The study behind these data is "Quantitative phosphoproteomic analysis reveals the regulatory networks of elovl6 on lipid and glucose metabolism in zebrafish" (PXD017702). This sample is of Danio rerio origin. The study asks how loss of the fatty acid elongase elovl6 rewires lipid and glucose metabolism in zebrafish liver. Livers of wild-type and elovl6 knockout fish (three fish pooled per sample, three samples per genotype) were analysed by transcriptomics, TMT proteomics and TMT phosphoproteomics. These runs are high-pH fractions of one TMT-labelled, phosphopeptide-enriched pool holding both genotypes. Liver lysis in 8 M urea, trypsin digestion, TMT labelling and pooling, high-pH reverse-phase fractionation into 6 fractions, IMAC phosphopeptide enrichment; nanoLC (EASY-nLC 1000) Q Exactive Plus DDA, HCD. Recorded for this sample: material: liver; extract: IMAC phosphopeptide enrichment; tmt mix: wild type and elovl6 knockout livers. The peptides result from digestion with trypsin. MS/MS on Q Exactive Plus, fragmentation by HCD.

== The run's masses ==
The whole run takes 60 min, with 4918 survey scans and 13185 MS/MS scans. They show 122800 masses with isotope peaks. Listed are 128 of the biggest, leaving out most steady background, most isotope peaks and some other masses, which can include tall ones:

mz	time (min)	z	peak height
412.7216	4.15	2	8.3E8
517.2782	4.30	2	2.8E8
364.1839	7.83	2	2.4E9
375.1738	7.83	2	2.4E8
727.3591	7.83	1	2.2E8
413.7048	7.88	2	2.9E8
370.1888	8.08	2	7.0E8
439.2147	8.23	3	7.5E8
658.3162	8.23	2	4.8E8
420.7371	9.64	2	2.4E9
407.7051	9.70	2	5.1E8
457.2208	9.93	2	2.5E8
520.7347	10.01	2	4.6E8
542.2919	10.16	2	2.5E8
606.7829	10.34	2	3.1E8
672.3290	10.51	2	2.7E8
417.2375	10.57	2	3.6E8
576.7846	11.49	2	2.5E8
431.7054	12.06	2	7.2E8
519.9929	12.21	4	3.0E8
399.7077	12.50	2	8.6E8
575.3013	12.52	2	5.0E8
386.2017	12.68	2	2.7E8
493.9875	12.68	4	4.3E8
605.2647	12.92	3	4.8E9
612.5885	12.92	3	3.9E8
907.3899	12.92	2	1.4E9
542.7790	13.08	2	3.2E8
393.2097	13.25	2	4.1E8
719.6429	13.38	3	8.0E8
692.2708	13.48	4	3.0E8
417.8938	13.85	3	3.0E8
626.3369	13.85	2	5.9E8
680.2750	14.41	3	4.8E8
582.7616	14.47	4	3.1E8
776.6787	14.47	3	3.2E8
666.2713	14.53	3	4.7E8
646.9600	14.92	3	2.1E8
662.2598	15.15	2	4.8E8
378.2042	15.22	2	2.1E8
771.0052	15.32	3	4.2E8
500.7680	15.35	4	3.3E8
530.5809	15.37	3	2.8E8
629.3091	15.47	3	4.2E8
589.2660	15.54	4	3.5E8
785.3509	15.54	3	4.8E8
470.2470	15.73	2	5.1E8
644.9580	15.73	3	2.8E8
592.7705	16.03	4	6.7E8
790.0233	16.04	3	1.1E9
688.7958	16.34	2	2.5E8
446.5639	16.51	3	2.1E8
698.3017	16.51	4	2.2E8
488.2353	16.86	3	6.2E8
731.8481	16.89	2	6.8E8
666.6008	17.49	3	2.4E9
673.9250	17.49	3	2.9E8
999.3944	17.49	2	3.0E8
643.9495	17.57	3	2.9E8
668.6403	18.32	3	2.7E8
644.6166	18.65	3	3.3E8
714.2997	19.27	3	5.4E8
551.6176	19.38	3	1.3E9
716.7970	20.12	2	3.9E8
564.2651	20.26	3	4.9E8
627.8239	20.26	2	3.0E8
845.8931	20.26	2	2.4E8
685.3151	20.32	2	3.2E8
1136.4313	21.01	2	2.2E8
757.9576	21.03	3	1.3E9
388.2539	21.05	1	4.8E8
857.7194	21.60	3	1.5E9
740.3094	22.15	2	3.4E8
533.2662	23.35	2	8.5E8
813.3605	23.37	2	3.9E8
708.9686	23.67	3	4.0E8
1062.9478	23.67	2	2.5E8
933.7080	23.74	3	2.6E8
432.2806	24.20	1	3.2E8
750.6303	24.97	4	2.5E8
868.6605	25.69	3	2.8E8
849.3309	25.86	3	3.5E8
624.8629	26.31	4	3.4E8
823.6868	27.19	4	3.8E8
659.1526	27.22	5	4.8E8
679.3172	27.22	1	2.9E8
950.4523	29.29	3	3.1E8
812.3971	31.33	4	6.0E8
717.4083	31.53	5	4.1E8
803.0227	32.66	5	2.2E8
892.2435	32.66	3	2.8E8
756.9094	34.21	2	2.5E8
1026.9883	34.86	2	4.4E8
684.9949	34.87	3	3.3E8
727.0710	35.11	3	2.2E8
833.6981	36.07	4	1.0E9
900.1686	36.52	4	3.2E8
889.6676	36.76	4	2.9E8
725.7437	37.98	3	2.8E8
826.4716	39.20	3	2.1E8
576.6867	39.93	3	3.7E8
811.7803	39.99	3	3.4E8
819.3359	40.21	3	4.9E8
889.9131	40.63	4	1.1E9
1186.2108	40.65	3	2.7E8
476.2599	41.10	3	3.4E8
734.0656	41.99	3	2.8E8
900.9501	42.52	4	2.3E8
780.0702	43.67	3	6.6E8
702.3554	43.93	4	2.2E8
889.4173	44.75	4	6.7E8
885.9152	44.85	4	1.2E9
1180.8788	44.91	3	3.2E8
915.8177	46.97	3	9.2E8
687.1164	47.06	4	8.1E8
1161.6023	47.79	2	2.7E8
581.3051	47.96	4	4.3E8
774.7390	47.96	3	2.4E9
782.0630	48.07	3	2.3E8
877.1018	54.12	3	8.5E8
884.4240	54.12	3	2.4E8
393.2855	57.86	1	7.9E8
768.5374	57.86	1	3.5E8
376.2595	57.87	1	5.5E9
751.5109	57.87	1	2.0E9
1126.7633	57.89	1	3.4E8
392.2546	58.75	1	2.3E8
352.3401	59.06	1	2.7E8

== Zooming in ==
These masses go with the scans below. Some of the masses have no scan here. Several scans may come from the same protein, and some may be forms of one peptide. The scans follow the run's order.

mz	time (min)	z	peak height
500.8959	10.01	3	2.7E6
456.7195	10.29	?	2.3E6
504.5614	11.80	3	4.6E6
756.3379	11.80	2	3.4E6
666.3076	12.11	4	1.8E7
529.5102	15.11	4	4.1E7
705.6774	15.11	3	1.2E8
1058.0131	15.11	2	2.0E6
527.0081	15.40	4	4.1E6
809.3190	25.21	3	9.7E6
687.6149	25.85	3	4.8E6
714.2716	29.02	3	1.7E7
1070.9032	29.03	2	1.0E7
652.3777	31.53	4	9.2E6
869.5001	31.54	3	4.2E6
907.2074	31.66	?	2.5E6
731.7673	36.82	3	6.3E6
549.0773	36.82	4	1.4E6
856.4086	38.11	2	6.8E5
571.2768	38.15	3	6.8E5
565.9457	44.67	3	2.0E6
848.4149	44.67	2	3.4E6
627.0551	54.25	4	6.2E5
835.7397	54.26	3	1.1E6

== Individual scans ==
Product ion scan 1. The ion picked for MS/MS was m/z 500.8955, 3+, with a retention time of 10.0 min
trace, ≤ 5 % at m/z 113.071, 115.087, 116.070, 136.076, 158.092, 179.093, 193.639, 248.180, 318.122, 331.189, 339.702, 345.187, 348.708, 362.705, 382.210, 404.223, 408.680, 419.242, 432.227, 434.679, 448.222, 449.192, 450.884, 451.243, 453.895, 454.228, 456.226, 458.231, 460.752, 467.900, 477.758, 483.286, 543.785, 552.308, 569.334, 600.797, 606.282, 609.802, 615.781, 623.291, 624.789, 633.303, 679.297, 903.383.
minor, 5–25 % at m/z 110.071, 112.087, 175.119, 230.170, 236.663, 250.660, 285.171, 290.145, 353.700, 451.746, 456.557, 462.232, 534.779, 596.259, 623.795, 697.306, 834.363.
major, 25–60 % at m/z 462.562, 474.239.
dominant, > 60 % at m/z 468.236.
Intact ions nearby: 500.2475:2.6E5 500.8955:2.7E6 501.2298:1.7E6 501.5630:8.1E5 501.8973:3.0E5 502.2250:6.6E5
Proposed peptide: [+229.1629]-RNS[+79.9663]HTFNC[+57.0215]R, 0.99
From: Nuclear receptor coactivator 2 (ncoa2, Q98TW1)
Annotated peaks: {"imm H": 110.071, "imm R-NH3": 112.087, "y1-NH3": 158.092, "y1": 175.119, "b1^2": 193.639, "intact tag": 230.170, "b2^2": 250.660, "b3-H3PO4^2": 285.171, "y2-NH3": 318.122, "b4-H3PO4^2": 353.700, "b5-H3PO4^2": 404.223, "y6-H2O^2": 408.680, "y3": 449.192, "precursor-H3PO4^3": 468.236, "b6-H3PO4^2": 477.758, "b2-NH3": 483.286, "b7-H3PO4^2": 534.779, "b3-H3PO4": 569.334, "y4": 596.259, "y5-H2O": 679.297, "y5": 697.306, "y6": 834.363, "y7-H3PO4": 903.383}

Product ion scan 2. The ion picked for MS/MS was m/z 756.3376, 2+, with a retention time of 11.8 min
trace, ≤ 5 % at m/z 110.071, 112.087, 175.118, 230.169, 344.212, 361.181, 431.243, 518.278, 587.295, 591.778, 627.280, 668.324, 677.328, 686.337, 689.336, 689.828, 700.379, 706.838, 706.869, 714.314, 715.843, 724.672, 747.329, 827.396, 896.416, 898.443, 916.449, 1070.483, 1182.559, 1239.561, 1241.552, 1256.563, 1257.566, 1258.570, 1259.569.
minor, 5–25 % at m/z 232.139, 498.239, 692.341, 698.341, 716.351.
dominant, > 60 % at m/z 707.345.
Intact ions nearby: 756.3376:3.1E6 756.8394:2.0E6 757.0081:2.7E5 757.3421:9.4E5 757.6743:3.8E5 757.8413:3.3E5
Proposed peptide: [+229.1629]-NSSS[+79.9663]ISEHEGR, 0.98
From: CTAGE family member 5 precursor (mia2, A0AB13AB75)
Annotated peaks: {"imm H": 110.071, "imm R-NH3": 112.087, "y1": 175.118, "intact tag": 230.169, "y2": 232.139, "b1": 344.212, "y3": 361.181, "b2": 431.243, "y4": 498.239, "b3": 518.278, "b4-H3PO4": 587.295, "b9-H3PO4^2": 591.778, "y5": 627.280, "b5-H3PO4": 700.379, "precursor-H3PO4^2": 707.345, "y6": 714.314, "precursor-H2O^2": 747.329, "y7": 827.396, "y8-H3PO4": 896.416, "b7-H3PO4": 916.449, "y10-H3PO4": 1070.483, "b9-H3PO4": 1182.559}

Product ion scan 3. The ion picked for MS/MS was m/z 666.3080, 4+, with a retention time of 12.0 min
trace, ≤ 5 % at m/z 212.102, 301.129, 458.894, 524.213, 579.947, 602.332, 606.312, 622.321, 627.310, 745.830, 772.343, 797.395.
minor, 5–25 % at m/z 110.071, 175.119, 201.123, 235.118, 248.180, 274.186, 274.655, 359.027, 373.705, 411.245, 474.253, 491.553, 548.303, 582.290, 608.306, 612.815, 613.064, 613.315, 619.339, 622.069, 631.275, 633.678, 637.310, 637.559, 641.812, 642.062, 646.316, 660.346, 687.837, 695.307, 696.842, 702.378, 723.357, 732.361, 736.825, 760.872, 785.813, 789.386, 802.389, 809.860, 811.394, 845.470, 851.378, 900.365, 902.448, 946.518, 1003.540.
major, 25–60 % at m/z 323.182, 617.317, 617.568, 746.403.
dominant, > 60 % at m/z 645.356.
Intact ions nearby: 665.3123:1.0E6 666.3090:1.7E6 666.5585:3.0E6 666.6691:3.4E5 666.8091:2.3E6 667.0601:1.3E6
Proposed peptide: [+229.1629]-S[+79.9663]HSRQAS[+79.9663]TDAGTAGTVTPHHVR, 0.30 or [+229.1629]-S[+79.9663]HS[+79.9663]RQASTDAGTAGTVTPHHVR, 0.25 or [+229.1629]-S[+79.9663]HSRQAST[+79.9663]DAGTAGTVTPHHVR, 0.15 or [+229.1629]-SHS[+79.9663]RQAS[+79.9663]TDAGTAGTVTPHHVR, 0.10
The doubt is over which residue is modified.
From: Transcriptional coactivator YAP1 (yap1, Q1L8J7)
Annotated peaks for the first candidate: {"imm H": 110.071, "y1": 175.119, "TV internal": 201.123, "PH internal": 235.118, "y2": 274.186, "y4^2": 274.655, "y5^2": 323.182, "y6^2": 373.705, "y3": 411.245, "y4": 548.303, "b9-H3PO4^2": 631.275, "precursor-H3PO4^4": 641.812, "precursor-H3PO4^4 iso1": 642.062, "y5": 645.356, "b11-H3PO4^2": 695.307, "b12-H3PO4^2": 745.830, "y6": 746.403, "b12-H2O^2": 785.813, "b14-H3PO4^2": 809.860, "y7": 845.470, "b15-H2O^2": 900.365, "y8": 946.518, "y9": 1003.540}

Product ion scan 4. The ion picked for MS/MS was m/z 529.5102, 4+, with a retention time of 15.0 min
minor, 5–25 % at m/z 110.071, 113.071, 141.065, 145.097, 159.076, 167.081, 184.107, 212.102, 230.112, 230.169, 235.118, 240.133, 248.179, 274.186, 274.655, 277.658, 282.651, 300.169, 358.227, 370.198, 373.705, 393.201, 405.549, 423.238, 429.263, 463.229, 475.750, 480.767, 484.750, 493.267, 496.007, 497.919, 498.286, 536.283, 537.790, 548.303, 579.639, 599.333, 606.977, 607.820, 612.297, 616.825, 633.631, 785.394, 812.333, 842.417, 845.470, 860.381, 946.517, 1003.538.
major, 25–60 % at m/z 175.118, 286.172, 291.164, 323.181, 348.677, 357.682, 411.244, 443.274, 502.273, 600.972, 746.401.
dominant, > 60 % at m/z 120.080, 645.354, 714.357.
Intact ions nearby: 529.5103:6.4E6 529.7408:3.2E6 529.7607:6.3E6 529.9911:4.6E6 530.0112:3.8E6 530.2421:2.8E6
Proposed peptide: [+229.1629]-QAS[+79.9663]TDAGTAGTVTPHHVR, 0.90 or [+229.1629]-QAST[+79.9663]DAGTAGTVTPHHVR, 0.05
The doubt is over which residue is modified.
From: Transcriptional coactivator YAP1 (yap1, Q1L8J7)
Annotated peaks for the first candidate: {"imm H": 110.071, "GT-H2O internal": 141.065, "GT internal": 159.076, "y1": 175.118, "AGT-H2O internal": 212.102, "AGT internal": 230.112, "intact tag": 230.169, "PH internal": 235.118, "y2": 274.186, "y4^2": 274.655, "y5^2": 323.181, "b1": 358.227, "y6^2": 373.705, "y3": 411.244, "y7^2": 423.238, "b2": 429.263, "y9-H2O^2": 493.267, "b3-H3PO4": 498.286, "y9^2": 502.273, "y10^2": 537.790, "y4": 548.303, "b4-H3PO4": 599.333, "y12-H2O^2": 607.820, "y12^2": 616.825, "y5": 645.354, "b5-H3PO4": 714.357, "y6": 746.401, "b6-H3PO4": 785.394, "b5": 812.333, "b7-H3PO4": 842.417, "y7": 845.470, "y8": 946.517, "y9": 1003.538}

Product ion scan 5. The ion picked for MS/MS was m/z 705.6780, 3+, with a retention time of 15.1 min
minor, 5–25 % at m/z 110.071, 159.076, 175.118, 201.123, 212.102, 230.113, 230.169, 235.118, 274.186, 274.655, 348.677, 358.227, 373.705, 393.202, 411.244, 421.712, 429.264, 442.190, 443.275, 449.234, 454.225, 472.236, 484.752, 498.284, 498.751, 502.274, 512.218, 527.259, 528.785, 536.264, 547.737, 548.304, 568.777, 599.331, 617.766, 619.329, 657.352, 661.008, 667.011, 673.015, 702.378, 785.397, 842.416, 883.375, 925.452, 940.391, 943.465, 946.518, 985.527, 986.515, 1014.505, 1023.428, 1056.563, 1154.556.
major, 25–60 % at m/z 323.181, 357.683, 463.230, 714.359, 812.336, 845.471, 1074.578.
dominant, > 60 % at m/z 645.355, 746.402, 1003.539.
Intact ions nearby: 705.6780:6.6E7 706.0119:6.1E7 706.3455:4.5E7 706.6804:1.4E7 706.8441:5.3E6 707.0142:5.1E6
Same neutral mass as scan 4, at another charge and at about the same time. Recurring here: that scan's y5, y5^2, y6, y6^2, y7, y8, y9 and y9^2.
Proposed peptide: [+229.1629]-QAS[+79.9663]TDAGTAGTVTPHHVR, 0.85 or [+229.1629]-QAST[+79.9663]DAGTAGTVTPHHVR, 0.10
The doubt is over which residue is modified.
From: Transcriptional coactivator YAP1 (yap1, Q1L8J7)
Annotated peaks for the first candidate: {"imm H": 110.071, "GT internal": 159.076, "y1": 175.118, "TV internal": 201.123, "AGT-H2O internal": 212.102, "AGT internal": 230.113, "intact tag": 230.169, "PH internal": 235.118, "y2": 274.186, "y4^2": 274.655, "y5^2": 323.181, "b1": 358.227, "y6^2": 373.705, "y3": 411.244, "b2": 429.264, "b3-H3PO4": 498.284, "y9^2": 502.274, "y10-H2O^2": 528.785, "y4": 548.304, "b4-H3PO4": 599.331, "y5": 645.355, "precursor-H3PO4^3": 673.015, "b5-H3PO4": 714.359, "y6": 746.402, "b6-H3PO4": 785.397, "b5": 812.336, "b7-H3PO4": 842.416, "y7": 845.471, "b6": 883.375, "b7": 940.391, "b8-H3PO4": 943.465, "y8": 946.518, "y9-H2O": 985.527, "y9-NH3": 986.515, "y9": 1003.539, "b9-H3PO4": 1014.505, "b8-H2O": 1023.428, "y10-H2O": 1056.563, "y10": 1074.578}

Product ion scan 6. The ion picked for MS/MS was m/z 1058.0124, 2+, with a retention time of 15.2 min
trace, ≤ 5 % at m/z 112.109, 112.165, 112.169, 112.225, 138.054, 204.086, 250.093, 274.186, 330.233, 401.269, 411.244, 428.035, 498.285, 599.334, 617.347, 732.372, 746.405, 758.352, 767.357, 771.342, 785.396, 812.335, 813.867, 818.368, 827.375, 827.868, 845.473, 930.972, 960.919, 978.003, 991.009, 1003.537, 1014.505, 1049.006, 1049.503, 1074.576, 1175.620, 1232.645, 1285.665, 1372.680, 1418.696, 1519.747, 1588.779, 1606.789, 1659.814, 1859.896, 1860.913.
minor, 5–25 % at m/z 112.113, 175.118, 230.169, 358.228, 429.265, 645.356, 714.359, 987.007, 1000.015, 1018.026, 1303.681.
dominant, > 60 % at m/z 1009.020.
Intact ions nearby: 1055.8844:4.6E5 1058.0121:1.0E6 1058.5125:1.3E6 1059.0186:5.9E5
The same neutral mass as scan 4, at another charge and at about the same time. Shared peaks include that scan's b5, y1, y2, y3, y5, y6, y7 and y9.
Proposed peptide: [+229.1629]-QAS[+79.9663]TDAGTAGTVTPHHVR, 0.98
From: Transcriptional coactivator YAP1 (yap1, Q1L8J7)
Annotated peaks: {"y1": 175.118, "intact tag": 230.169, "y2": 274.186, "a1": 330.233, "b1": 358.228, "a2": 401.269, "y3": 411.244, "b2": 429.265, "b3-H3PO4": 498.285, "b4-H3PO4": 599.334, "y5": 645.356, "b5-H3PO4": 714.359, "y6": 746.405, "b6-H3PO4": 785.396, "b5": 812.335, "y7": 845.473, "y9": 1003.537, "precursor-H3PO4^2": 1009.020, "b9-H3PO4": 1014.505, "precursor-H2O^2": 1049.006, "precursor-NH3^2": 1049.503, "y10": 1074.576, "y11": 1175.620, "y12": 1232.645, "y13-H2O": 1285.665, "y13": 1303.681, "b13-H3PO4": 1372.680, "y14": 1418.696, "y15": 1519.747, "y16-H3PO4": 1588.779, "b15-H3PO4": 1606.789, "y17-H3PO4": 1659.814}

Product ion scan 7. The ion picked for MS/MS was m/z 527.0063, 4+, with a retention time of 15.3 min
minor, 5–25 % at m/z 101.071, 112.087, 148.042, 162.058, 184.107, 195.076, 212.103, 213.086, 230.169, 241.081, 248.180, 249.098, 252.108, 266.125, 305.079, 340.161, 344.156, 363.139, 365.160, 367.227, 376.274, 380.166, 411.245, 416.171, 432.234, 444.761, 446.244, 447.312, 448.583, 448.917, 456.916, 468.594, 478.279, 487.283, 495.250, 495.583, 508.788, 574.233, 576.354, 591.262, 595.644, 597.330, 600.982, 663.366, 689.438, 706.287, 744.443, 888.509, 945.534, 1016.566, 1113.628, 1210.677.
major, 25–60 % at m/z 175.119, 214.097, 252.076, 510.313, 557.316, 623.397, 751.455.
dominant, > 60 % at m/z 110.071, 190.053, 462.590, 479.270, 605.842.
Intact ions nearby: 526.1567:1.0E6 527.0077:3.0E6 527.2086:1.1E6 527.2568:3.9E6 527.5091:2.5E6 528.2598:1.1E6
Proposed peptide: [+42.0106]-M[+15.9949]DPNQHNPPAGHQIVHVR, 0.99
From: Transcriptional coactivator YAP1 (yap1, Q1L8J7)
Annotated peaks: {"imm Q": 101.071, "imm H": 110.071, "imm R-NH3": 112.087, "a1": 162.058, "y1": 175.119, "PN-CO internal": 184.107, "b1": 190.053, "PN internal": 212.103, "DP internal": 213.086, "b2-CH4SO": 241.081, "HN internal": 252.108, "QH internal": 266.125, "b2": 305.079, "PNQ internal": 340.161, "NQH internal": 380.166, "y3": 411.245, "y7^2": 444.761, "HQIV internal": 478.279, "y9^2": 508.788, "y4": 510.313, "y10^2": 557.316, "PNQHN internal": 591.262, "y11-NH3^2": 597.330, "y16^3": 600.982, "y11^2": 605.842, "y5": 623.397, "y6": 751.455, "y7": 888.509, "y8": 945.534, "y9": 1016.566, "y10": 1113.628, "y11": 1210.677}

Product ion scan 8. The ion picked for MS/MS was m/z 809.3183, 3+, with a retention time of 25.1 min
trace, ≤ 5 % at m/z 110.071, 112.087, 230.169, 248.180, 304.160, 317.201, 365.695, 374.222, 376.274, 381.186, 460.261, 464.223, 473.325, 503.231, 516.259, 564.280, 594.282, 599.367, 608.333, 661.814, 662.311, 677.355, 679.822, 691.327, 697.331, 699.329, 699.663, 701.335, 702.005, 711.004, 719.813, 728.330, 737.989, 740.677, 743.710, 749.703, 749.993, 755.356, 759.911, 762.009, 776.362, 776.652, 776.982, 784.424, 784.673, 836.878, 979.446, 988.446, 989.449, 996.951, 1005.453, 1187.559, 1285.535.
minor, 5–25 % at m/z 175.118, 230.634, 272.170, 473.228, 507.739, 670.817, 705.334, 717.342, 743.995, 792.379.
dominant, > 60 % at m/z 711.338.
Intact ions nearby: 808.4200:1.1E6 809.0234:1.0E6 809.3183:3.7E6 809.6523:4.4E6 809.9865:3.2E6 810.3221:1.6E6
Proposed peptide: [+229.1629]-SGPHS[+79.9663]DS[+79.9663]GSLS[+79.9663]PSWDRER, 0.45 or [+229.1629]-SGPHS[+79.9663]DSGS[+79.9663]LS[+79.9663]PSWDRER, 0.45
The doubt is over which residue is modified.
From: CTAGE family member 5 precursor (mia2, A0AB13AB75)
Annotated peaks for the first candidate: {"imm H": 110.071, "imm R-NH3": 112.087, "y1": 175.118, "intact tag": 230.169, "y3^2": 230.634, "y2": 304.160, "b1": 317.201, "b2": 374.222, "y5^2": 381.186, "y3": 460.261, "y7-H2O^2": 464.223, "y7^2": 473.228, "y8-H3PO4^2": 507.739, "y9-H3PO4^2": 564.280, "b4": 608.333, "b5-H3PO4": 677.355, "y12-H3PO4^2": 719.813, "precursor-H3PO4^3": 776.652, "precursor-H3PO4^3 iso1": 776.982, "b6-H3PO4": 792.379}

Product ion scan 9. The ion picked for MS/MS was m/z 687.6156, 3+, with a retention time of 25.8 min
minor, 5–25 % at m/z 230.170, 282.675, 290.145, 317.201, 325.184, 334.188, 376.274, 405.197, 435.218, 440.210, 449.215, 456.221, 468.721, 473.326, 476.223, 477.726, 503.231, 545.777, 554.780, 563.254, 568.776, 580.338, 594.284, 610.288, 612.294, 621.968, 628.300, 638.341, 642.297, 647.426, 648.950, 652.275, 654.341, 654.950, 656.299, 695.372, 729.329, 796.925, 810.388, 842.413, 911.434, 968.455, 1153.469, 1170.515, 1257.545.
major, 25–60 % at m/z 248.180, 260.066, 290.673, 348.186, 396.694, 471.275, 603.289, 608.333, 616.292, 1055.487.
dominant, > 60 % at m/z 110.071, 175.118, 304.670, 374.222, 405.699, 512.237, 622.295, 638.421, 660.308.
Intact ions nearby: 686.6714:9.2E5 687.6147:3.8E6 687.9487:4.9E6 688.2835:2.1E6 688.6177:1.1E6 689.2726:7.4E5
Proposed peptide: [+229.1629]-SGPHSDSGS[+79.9663]LS[+79.9663]PSWDR, 0.60 or [+229.1629]-SGPHSDS[+79.9663]GSLS[+79.9663]PSWDR, 0.40
The doubt is over which residue is modified.
From: CTAGE family member 5 precursor (mia2, A0AB13AB75)
Annotated peaks for the first candidate: {"imm H": 110.071, "y1": 175.118, "intact tag": 230.170, "y2": 290.145, "b4^2": 304.670, "b1": 317.201, "b5^2": 348.186, "b2": 374.222, "b6-H2O^2": 396.694, "b6^2": 405.699, "b7-H2O^2": 440.210, "b7^2": 449.215, "b8-H2O^2": 468.721, "b3": 471.275, "y3": 476.223, "b8^2": 477.726, "b9-H3PO4^2": 512.237, "y4": 563.254, "b10-H3PO4^2": 568.776, "a4": 580.338, "b4": 608.333, "y5-H2O": 642.297, "b11-H3PO4^2": 652.275, "precursor-H3PO4^3": 654.950, "y5": 660.308, "b5": 695.372, "y6-H3PO4": 729.329, "b6": 810.388, "y7-H3PO4": 842.413, "y10-H3PO4": 1153.469}

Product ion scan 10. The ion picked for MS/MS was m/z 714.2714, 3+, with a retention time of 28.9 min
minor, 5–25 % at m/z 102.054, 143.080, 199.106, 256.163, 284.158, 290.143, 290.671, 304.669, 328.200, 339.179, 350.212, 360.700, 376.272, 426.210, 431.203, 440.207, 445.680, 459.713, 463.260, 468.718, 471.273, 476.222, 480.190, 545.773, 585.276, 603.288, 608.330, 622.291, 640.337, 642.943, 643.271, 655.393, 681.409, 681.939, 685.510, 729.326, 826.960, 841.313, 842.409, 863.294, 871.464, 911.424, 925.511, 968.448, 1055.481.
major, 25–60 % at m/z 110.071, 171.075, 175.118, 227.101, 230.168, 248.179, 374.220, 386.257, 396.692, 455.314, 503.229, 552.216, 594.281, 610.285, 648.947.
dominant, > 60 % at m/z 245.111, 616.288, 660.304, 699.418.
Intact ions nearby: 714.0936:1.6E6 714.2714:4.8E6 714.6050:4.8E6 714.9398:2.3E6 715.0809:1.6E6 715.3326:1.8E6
Proposed peptide: [+229.1629]-SGPHS[+79.9663]DSGS[+79.9663]LS[+79.9663]PSWDR, 0.90 or [+229.1629]-SGPHS[+79.9663]DS[+79.9663]GSLS[+79.9663]PSWDR, 0.05
The doubt is over which residue is modified.
From: CTAGE family member 5 precursor (mia2, A0AB13AB75)
Annotated peaks for the first candidate: {"imm H": 110.071, "y1": 175.118, "intact tag": 230.168, "y2": 290.143, "b4^2": 304.669, "b5-H3PO4^2": 339.179, "b2": 374.220, "b6-H3PO4^2": 396.692, "b7-H3PO4^2": 440.207, "b6^2": 445.680, "b8-H3PO4^2": 468.718, "b3": 471.273, "y3": 476.222, "b7-H2O^2": 480.190, "b9-H3PO4^2": 552.216, "b4": 608.330, "y5": 660.304, "y6-H3PO4": 729.326, "y7-H3PO4": 842.409}

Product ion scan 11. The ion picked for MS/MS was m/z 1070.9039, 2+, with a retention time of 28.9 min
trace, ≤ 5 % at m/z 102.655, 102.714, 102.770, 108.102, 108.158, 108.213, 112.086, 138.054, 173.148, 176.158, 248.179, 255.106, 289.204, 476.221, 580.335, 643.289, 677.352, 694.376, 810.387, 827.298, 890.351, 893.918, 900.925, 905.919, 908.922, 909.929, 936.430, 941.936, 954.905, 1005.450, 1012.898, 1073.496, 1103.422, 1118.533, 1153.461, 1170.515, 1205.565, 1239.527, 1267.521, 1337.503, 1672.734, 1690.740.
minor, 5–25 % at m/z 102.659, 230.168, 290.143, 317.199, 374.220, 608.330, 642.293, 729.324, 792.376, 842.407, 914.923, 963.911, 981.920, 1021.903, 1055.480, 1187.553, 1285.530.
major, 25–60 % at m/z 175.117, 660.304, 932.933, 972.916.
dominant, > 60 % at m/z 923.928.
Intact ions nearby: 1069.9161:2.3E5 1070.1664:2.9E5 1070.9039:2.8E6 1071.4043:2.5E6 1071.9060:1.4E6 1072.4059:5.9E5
The same neutral mass as scan 10, in a different charge state and at about the same time. The peaks in common include that scan's b2, b4, y1, y2, y3 and y5.
Proposed peptide: [+229.1629]-SGPHS[+79.9663]DSGS[+79.9663]LS[+79.9663]PSWDR, 0.90 or [+229.1629]-SGPHS[+79.9663]DS[+79.9663]GSLS[+79.9663]PSWDR, 0.10
The doubt is over which residue is modified.
From: CTAGE family member 5 precursor (mia2, A0AB13AB75)
Annotated peaks for the first candidate: {"imm R-NH3": 112.086, "y1": 175.117, "intact tag": 230.168, "a1": 289.204, "y2": 290.143, "b1": 317.199, "b2": 374.220, "y3": 476.221, "a4": 580.335, "b4": 608.330, "y5-H2O": 642.293, "y5": 660.304, "b5-H3PO4": 677.352, "y6-H3PO4": 729.324, "b6-H3PO4": 792.376, "y6": 827.298, "y7-H3PO4": 842.407, "b6": 890.351, "b8-H3PO4": 936.430, "precursor-H3PO4^2": 1021.903, "b9-H3PO4": 1103.422, "y10-H3PO4": 1153.461}

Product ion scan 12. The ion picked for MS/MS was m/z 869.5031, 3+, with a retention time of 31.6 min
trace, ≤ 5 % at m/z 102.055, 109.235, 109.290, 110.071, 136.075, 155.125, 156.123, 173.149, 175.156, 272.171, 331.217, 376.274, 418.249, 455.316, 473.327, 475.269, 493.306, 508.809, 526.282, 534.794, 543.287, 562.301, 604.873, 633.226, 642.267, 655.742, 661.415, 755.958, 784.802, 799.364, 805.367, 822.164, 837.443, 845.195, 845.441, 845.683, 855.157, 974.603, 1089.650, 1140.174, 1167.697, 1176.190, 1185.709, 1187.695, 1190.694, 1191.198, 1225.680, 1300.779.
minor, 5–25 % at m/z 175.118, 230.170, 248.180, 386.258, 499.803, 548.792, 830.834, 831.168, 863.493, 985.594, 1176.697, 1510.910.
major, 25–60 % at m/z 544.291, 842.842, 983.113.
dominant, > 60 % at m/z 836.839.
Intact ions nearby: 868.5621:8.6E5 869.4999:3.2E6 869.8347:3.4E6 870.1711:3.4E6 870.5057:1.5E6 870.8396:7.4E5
Proposed peptide: [+229.1629]-TSGS[+79.9663]PK[+229.1629]PLLTTPVK[+229.1629]QER, 0.99
From: Protein kinase C-binding protein 1,-like (prkcbp1l, F1QYK7)
Annotated peaks: {"imm E": 102.055, "y1": 175.118, "intact tag": 230.170, "b1": 331.217, "b2": 418.249, "PK[+229.1629] internal": 455.316, "b3": 475.269, "y6^2": 493.306, "b6-H3PO4^2": 499.803, "b4-H3PO4": 544.291, "b6^2": 548.792, "b8-H3PO4^2": 604.873, "b4": 642.267, "b9-H3PO4^2": 661.415, "y11^2": 755.958, "precursor-H3PO4^3": 836.839, "precursor-H2O^3": 863.493, "y13-NH3^2": 974.603, "y13^2": 983.113, "y6": 985.594, "y16-H3PO4^2": 1089.650, "b16-H3PO4^2": 1167.697, "y8": 1187.695, "y9": 1300.779, "y11": 1510.910}

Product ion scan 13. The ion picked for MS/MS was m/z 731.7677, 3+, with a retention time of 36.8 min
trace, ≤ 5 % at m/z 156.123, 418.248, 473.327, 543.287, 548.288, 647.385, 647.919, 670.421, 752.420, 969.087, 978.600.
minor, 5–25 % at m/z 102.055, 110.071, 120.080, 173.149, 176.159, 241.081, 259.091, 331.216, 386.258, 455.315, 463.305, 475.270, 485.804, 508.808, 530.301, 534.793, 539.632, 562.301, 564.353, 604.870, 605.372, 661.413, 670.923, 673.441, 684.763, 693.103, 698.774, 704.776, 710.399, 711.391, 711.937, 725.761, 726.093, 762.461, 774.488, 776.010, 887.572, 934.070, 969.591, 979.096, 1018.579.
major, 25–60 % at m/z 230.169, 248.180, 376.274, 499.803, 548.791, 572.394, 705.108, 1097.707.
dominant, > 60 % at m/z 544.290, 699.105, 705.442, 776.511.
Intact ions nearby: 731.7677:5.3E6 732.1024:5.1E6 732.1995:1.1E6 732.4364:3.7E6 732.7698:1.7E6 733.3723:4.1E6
Relative to scan 12, this peptide measures about 413.21 Da lighter. The peaks in common include scan 12's b1, b2, b3 and b6^2. Moved by the same mass, divided by the ion's charge: scan 12's y6 to 572.394 (y3 here), y8 to 774.488 (y5 here), y9 to 887.572 (y6 here), y11 to 1097.707 (y8 here), y13^2 to 776.511 (y10^2 here).
Proposed peptide: [+229.1629]-TSGS[+79.9663]PK[+229.1629]PLLTTPVK[+229.1629], 0.99
From: Protein kinase C-binding protein 1,-like (prkcbp1l, F1QYK7)
Annotated peaks: {"intact tag": 230.169, "b1": 331.216, "y1": 376.274, "b2": 418.248, "PK[+229.1629] internal": 455.315, "b3": 475.270, "b6-H3PO4^2": 499.803, "b4-H3PO4": 544.290, "b6^2": 548.791, "y3": 572.394, "b8-H3PO4^2": 604.870, "b8-H3PO4^2 iso1": 605.372, "b9-H3PO4^2": 661.413, "y4": 673.441, "precursor-H3PO4^3": 699.105, "b9^2": 710.399, "b10-H3PO4^2": 711.937, "precursor-H2O^3": 725.761, "precursor-NH3^3": 726.093, "b11-H3PO4^2": 762.461, "y5": 774.488, "y10^2": 776.511, "y6": 887.572, "y8": 1097.707}

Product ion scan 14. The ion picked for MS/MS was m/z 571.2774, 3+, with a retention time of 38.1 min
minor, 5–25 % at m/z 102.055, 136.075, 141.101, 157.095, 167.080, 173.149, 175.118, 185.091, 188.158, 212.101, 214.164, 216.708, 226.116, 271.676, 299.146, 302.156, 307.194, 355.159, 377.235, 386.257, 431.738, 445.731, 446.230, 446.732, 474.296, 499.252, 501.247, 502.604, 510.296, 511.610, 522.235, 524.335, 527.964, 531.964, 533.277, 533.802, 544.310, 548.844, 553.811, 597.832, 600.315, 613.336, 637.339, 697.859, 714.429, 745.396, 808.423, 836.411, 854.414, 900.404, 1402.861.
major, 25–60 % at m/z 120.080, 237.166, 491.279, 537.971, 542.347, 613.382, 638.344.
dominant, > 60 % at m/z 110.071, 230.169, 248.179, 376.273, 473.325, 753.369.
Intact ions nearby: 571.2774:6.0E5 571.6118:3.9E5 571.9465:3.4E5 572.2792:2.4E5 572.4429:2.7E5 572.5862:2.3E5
Proposed peptide: [+229.1629]-FNFDM[+15.9949]TAS[+79.9663]PK[+229.1629], 0.99
From: Protein kinase C-binding protein 1,-like (prkcbp1l, F1QYK7)
Annotated peaks: {"imm F": 120.080, "intact tag": 230.169, "y2^2": 237.166, "y3-H3PO4^2": 271.676, "y4-H3PO4^2": 307.194, "y1": 376.273, "b1": 377.235, "y2": 473.325, "b2": 491.279, "y3-H3PO4": 542.347, "y4-H3PO4": 613.382, "b3": 638.344, "y5-H3PO4": 714.429, "b4": 753.369, "b5-CH4SO": 836.411, "b5": 900.404}

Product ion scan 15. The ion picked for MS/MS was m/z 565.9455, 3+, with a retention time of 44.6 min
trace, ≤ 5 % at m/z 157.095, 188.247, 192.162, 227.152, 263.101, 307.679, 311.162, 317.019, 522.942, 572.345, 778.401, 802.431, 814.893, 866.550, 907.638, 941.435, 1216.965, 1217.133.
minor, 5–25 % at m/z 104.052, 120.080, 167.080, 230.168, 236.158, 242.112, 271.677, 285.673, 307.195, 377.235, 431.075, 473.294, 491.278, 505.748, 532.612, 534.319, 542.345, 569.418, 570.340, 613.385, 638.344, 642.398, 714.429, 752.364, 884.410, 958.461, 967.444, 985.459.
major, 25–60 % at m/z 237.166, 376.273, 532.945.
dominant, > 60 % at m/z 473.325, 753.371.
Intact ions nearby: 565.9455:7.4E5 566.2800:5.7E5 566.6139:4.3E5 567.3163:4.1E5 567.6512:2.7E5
Compared with scan 14, the neutral mass is about 16.00 Da lighter. Shared peaks include scan 14's b1, b2, b3, b4, y1, y2 and y2^2. Shifted by that mass: that scan's b5 to 884.410.
Proposed peptide: [+229.1629]-FNFDMTAS[+79.9663]PK[+229.1629], 0.99
From: Protein kinase C-binding protein 1,-like (prkcbp1l, F1QYK7)
Annotated peaks: {"imm M": 104.052, "imm F": 120.080, "intact tag": 230.168, "y2^2": 237.166, "FD internal": 263.101, "y3-H3PO4^2": 271.677, "y4-H3PO4^2": 307.195, "y1": 376.273, "b1": 377.235, "y2": 473.325, "b2": 491.278, "y3-H3PO4": 542.345, "y4-H3PO4": 613.385, "b3": 638.344, "y5-H3PO4": 714.429, "b4": 753.371, "b5": 884.410, "b6-H2O": 967.444, "b6": 985.459}

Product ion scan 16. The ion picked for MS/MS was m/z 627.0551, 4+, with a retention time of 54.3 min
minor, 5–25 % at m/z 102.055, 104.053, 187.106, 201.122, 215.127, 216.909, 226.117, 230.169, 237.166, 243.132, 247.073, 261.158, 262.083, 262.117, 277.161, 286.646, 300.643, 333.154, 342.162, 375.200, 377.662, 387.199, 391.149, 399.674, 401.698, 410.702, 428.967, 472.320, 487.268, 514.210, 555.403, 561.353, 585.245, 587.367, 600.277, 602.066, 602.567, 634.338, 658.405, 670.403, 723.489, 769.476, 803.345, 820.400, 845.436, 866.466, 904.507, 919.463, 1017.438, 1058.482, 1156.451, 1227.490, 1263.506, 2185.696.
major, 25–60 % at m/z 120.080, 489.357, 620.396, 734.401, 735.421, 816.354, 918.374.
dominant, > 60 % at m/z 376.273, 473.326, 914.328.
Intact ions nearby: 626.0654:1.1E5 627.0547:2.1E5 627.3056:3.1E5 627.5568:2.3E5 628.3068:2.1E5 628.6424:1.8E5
Proposed peptide: [+229.1629]-GDS[+79.9663]ETDLEALFNAVM[+15.9949]NPK[+229.1629], 0.95
From: Transcriptional coactivator YAP1 (yap1, Q1L8J7)
Annotated peaks: {"imm E": 102.055, "imm M": 104.053, "imm F": 120.080, "intact tag": 230.169, "y2^2": 237.166, "LE internal": 243.132, "LF internal": 261.158, "M[+15.9949]N internal": 262.083, "FN internal": 262.117, "FNA internal": 333.154, "LFN internal": 375.200, "y1": 376.273, "y2": 473.326, "y3": 587.367, "b4-H3PO4": 600.277, "y4-CH4SO": 670.403, "y4": 734.401, "y5-CH4SO": 769.476, "b6-H3PO4": 816.354, "y13-NH3^2": 845.436, "y6": 904.507, "b6": 914.328, "b8-H3PO4": 1058.482, "b8": 1156.451, "b9": 1227.490}

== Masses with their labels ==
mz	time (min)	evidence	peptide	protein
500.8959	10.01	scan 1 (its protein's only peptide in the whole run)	[+229.1629]-RNS[+79.9663]HTFNC[+57.0215]R	ncoa2 (rests on one peptide)
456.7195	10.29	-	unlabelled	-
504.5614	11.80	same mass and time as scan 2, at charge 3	[+229.1629]-NSSS[+79.9663]ISEHEGR	mia2
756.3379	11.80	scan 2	[+229.1629]-NSSS[+79.9663]ISEHEGR	mia2
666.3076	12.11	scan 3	[+229.1629]-S[+79.9663]HSRQAS[+79.9663]TDAGTAGTVTPHHVR (site uncertain)	yap1
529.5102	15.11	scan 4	[+229.1629]-QAS[+79.9663]TDAGTAGTVTPHHVR (site uncertain)	yap1
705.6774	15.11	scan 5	[+229.1629]-QAS[+79.9663]TDAGTAGTVTPHHVR (site uncertain)	yap1
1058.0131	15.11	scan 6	[+229.1629]-QAS[+79.9663]TDAGTAGTVTPHHVR	yap1
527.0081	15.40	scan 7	[+42.0106]-M[+15.9949]DPNQHNPPAGHQIVHVR	yap1
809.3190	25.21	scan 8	[+229.1629]-SGPHS[+79.9663]DS[+79.9663]GSLS[+79.9663]PSWDRER (site uncertain)	mia2
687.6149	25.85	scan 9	[+229.1629]-SGPHSDSGS[+79.9663]LS[+79.9663]PSWDR (site uncertain)	mia2
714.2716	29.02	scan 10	[+229.1629]-SGPHS[+79.9663]DSGS[+79.9663]LS[+79.9663]PSWDR (site uncertain)	mia2
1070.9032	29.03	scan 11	[+229.1629]-SGPHS[+79.9663]DSGS[+79.9663]LS[+79.9663]PSWDR (site uncertain)	mia2
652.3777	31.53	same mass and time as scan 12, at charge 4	[+229.1629]-TSGS[+79.9663]PK[+229.1629]PLLTTPVK[+229.1629]QER	prkcbp1l
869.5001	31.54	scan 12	[+229.1629]-TSGS[+79.9663]PK[+229.1629]PLLTTPVK[+229.1629]QER	prkcbp1l
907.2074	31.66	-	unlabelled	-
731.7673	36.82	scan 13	[+229.1629]-TSGS[+79.9663]PK[+229.1629]PLLTTPVK[+229.1629]	prkcbp1l
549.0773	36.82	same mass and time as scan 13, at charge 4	[+229.1629]-TSGS[+79.9663]PK[+229.1629]PLLTTPVK[+229.1629]	prkcbp1l
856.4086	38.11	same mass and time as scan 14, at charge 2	[+229.1629]-FNFDM[+15.9949]TAS[+79.9663]PK[+229.1629]	prkcbp1l
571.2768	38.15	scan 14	[+229.1629]-FNFDM[+15.9949]TAS[+79.9663]PK[+229.1629]	prkcbp1l
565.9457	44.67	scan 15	[+229.1629]-FNFDMTAS[+79.9663]PK[+229.1629]	prkcbp1l
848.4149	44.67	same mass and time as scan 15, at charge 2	[+229.1629]-FNFDMTAS[+79.9663]PK[+229.1629]	prkcbp1l
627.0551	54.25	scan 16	[+229.1629]-GDS[+79.9663]ETDLEALFNAVM[+15.9949]NPK[+229.1629]	yap1
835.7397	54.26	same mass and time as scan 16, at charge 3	[+229.1629]-GDS[+79.9663]ETDLEALFNAVM[+15.9949]NPK[+229.1629]	yap1

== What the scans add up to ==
- Scans 2, 8, 9, 10 and 11: 3 peptides of CTAGE family member 5 precursor (mia2, A0AB13AB75). These scans cover residues 2424-2441 and 2495-2505 of its 2628 residues.
- Scans 3, 4, 5, 6, 7 and 16: 4 peptides of Transcriptional coactivator YAP1 (yap1, Q1L8J7). These scans cover residues 1-36 and 63-84 of its 442 residues.
- Scans 12, 13, 14 and 15: 3 peptides of Protein kinase C-binding protein 1,-like (prkcbp1l, F1QYK7). These scans cover residues 419-428 and 498-514 of its 1131 residues.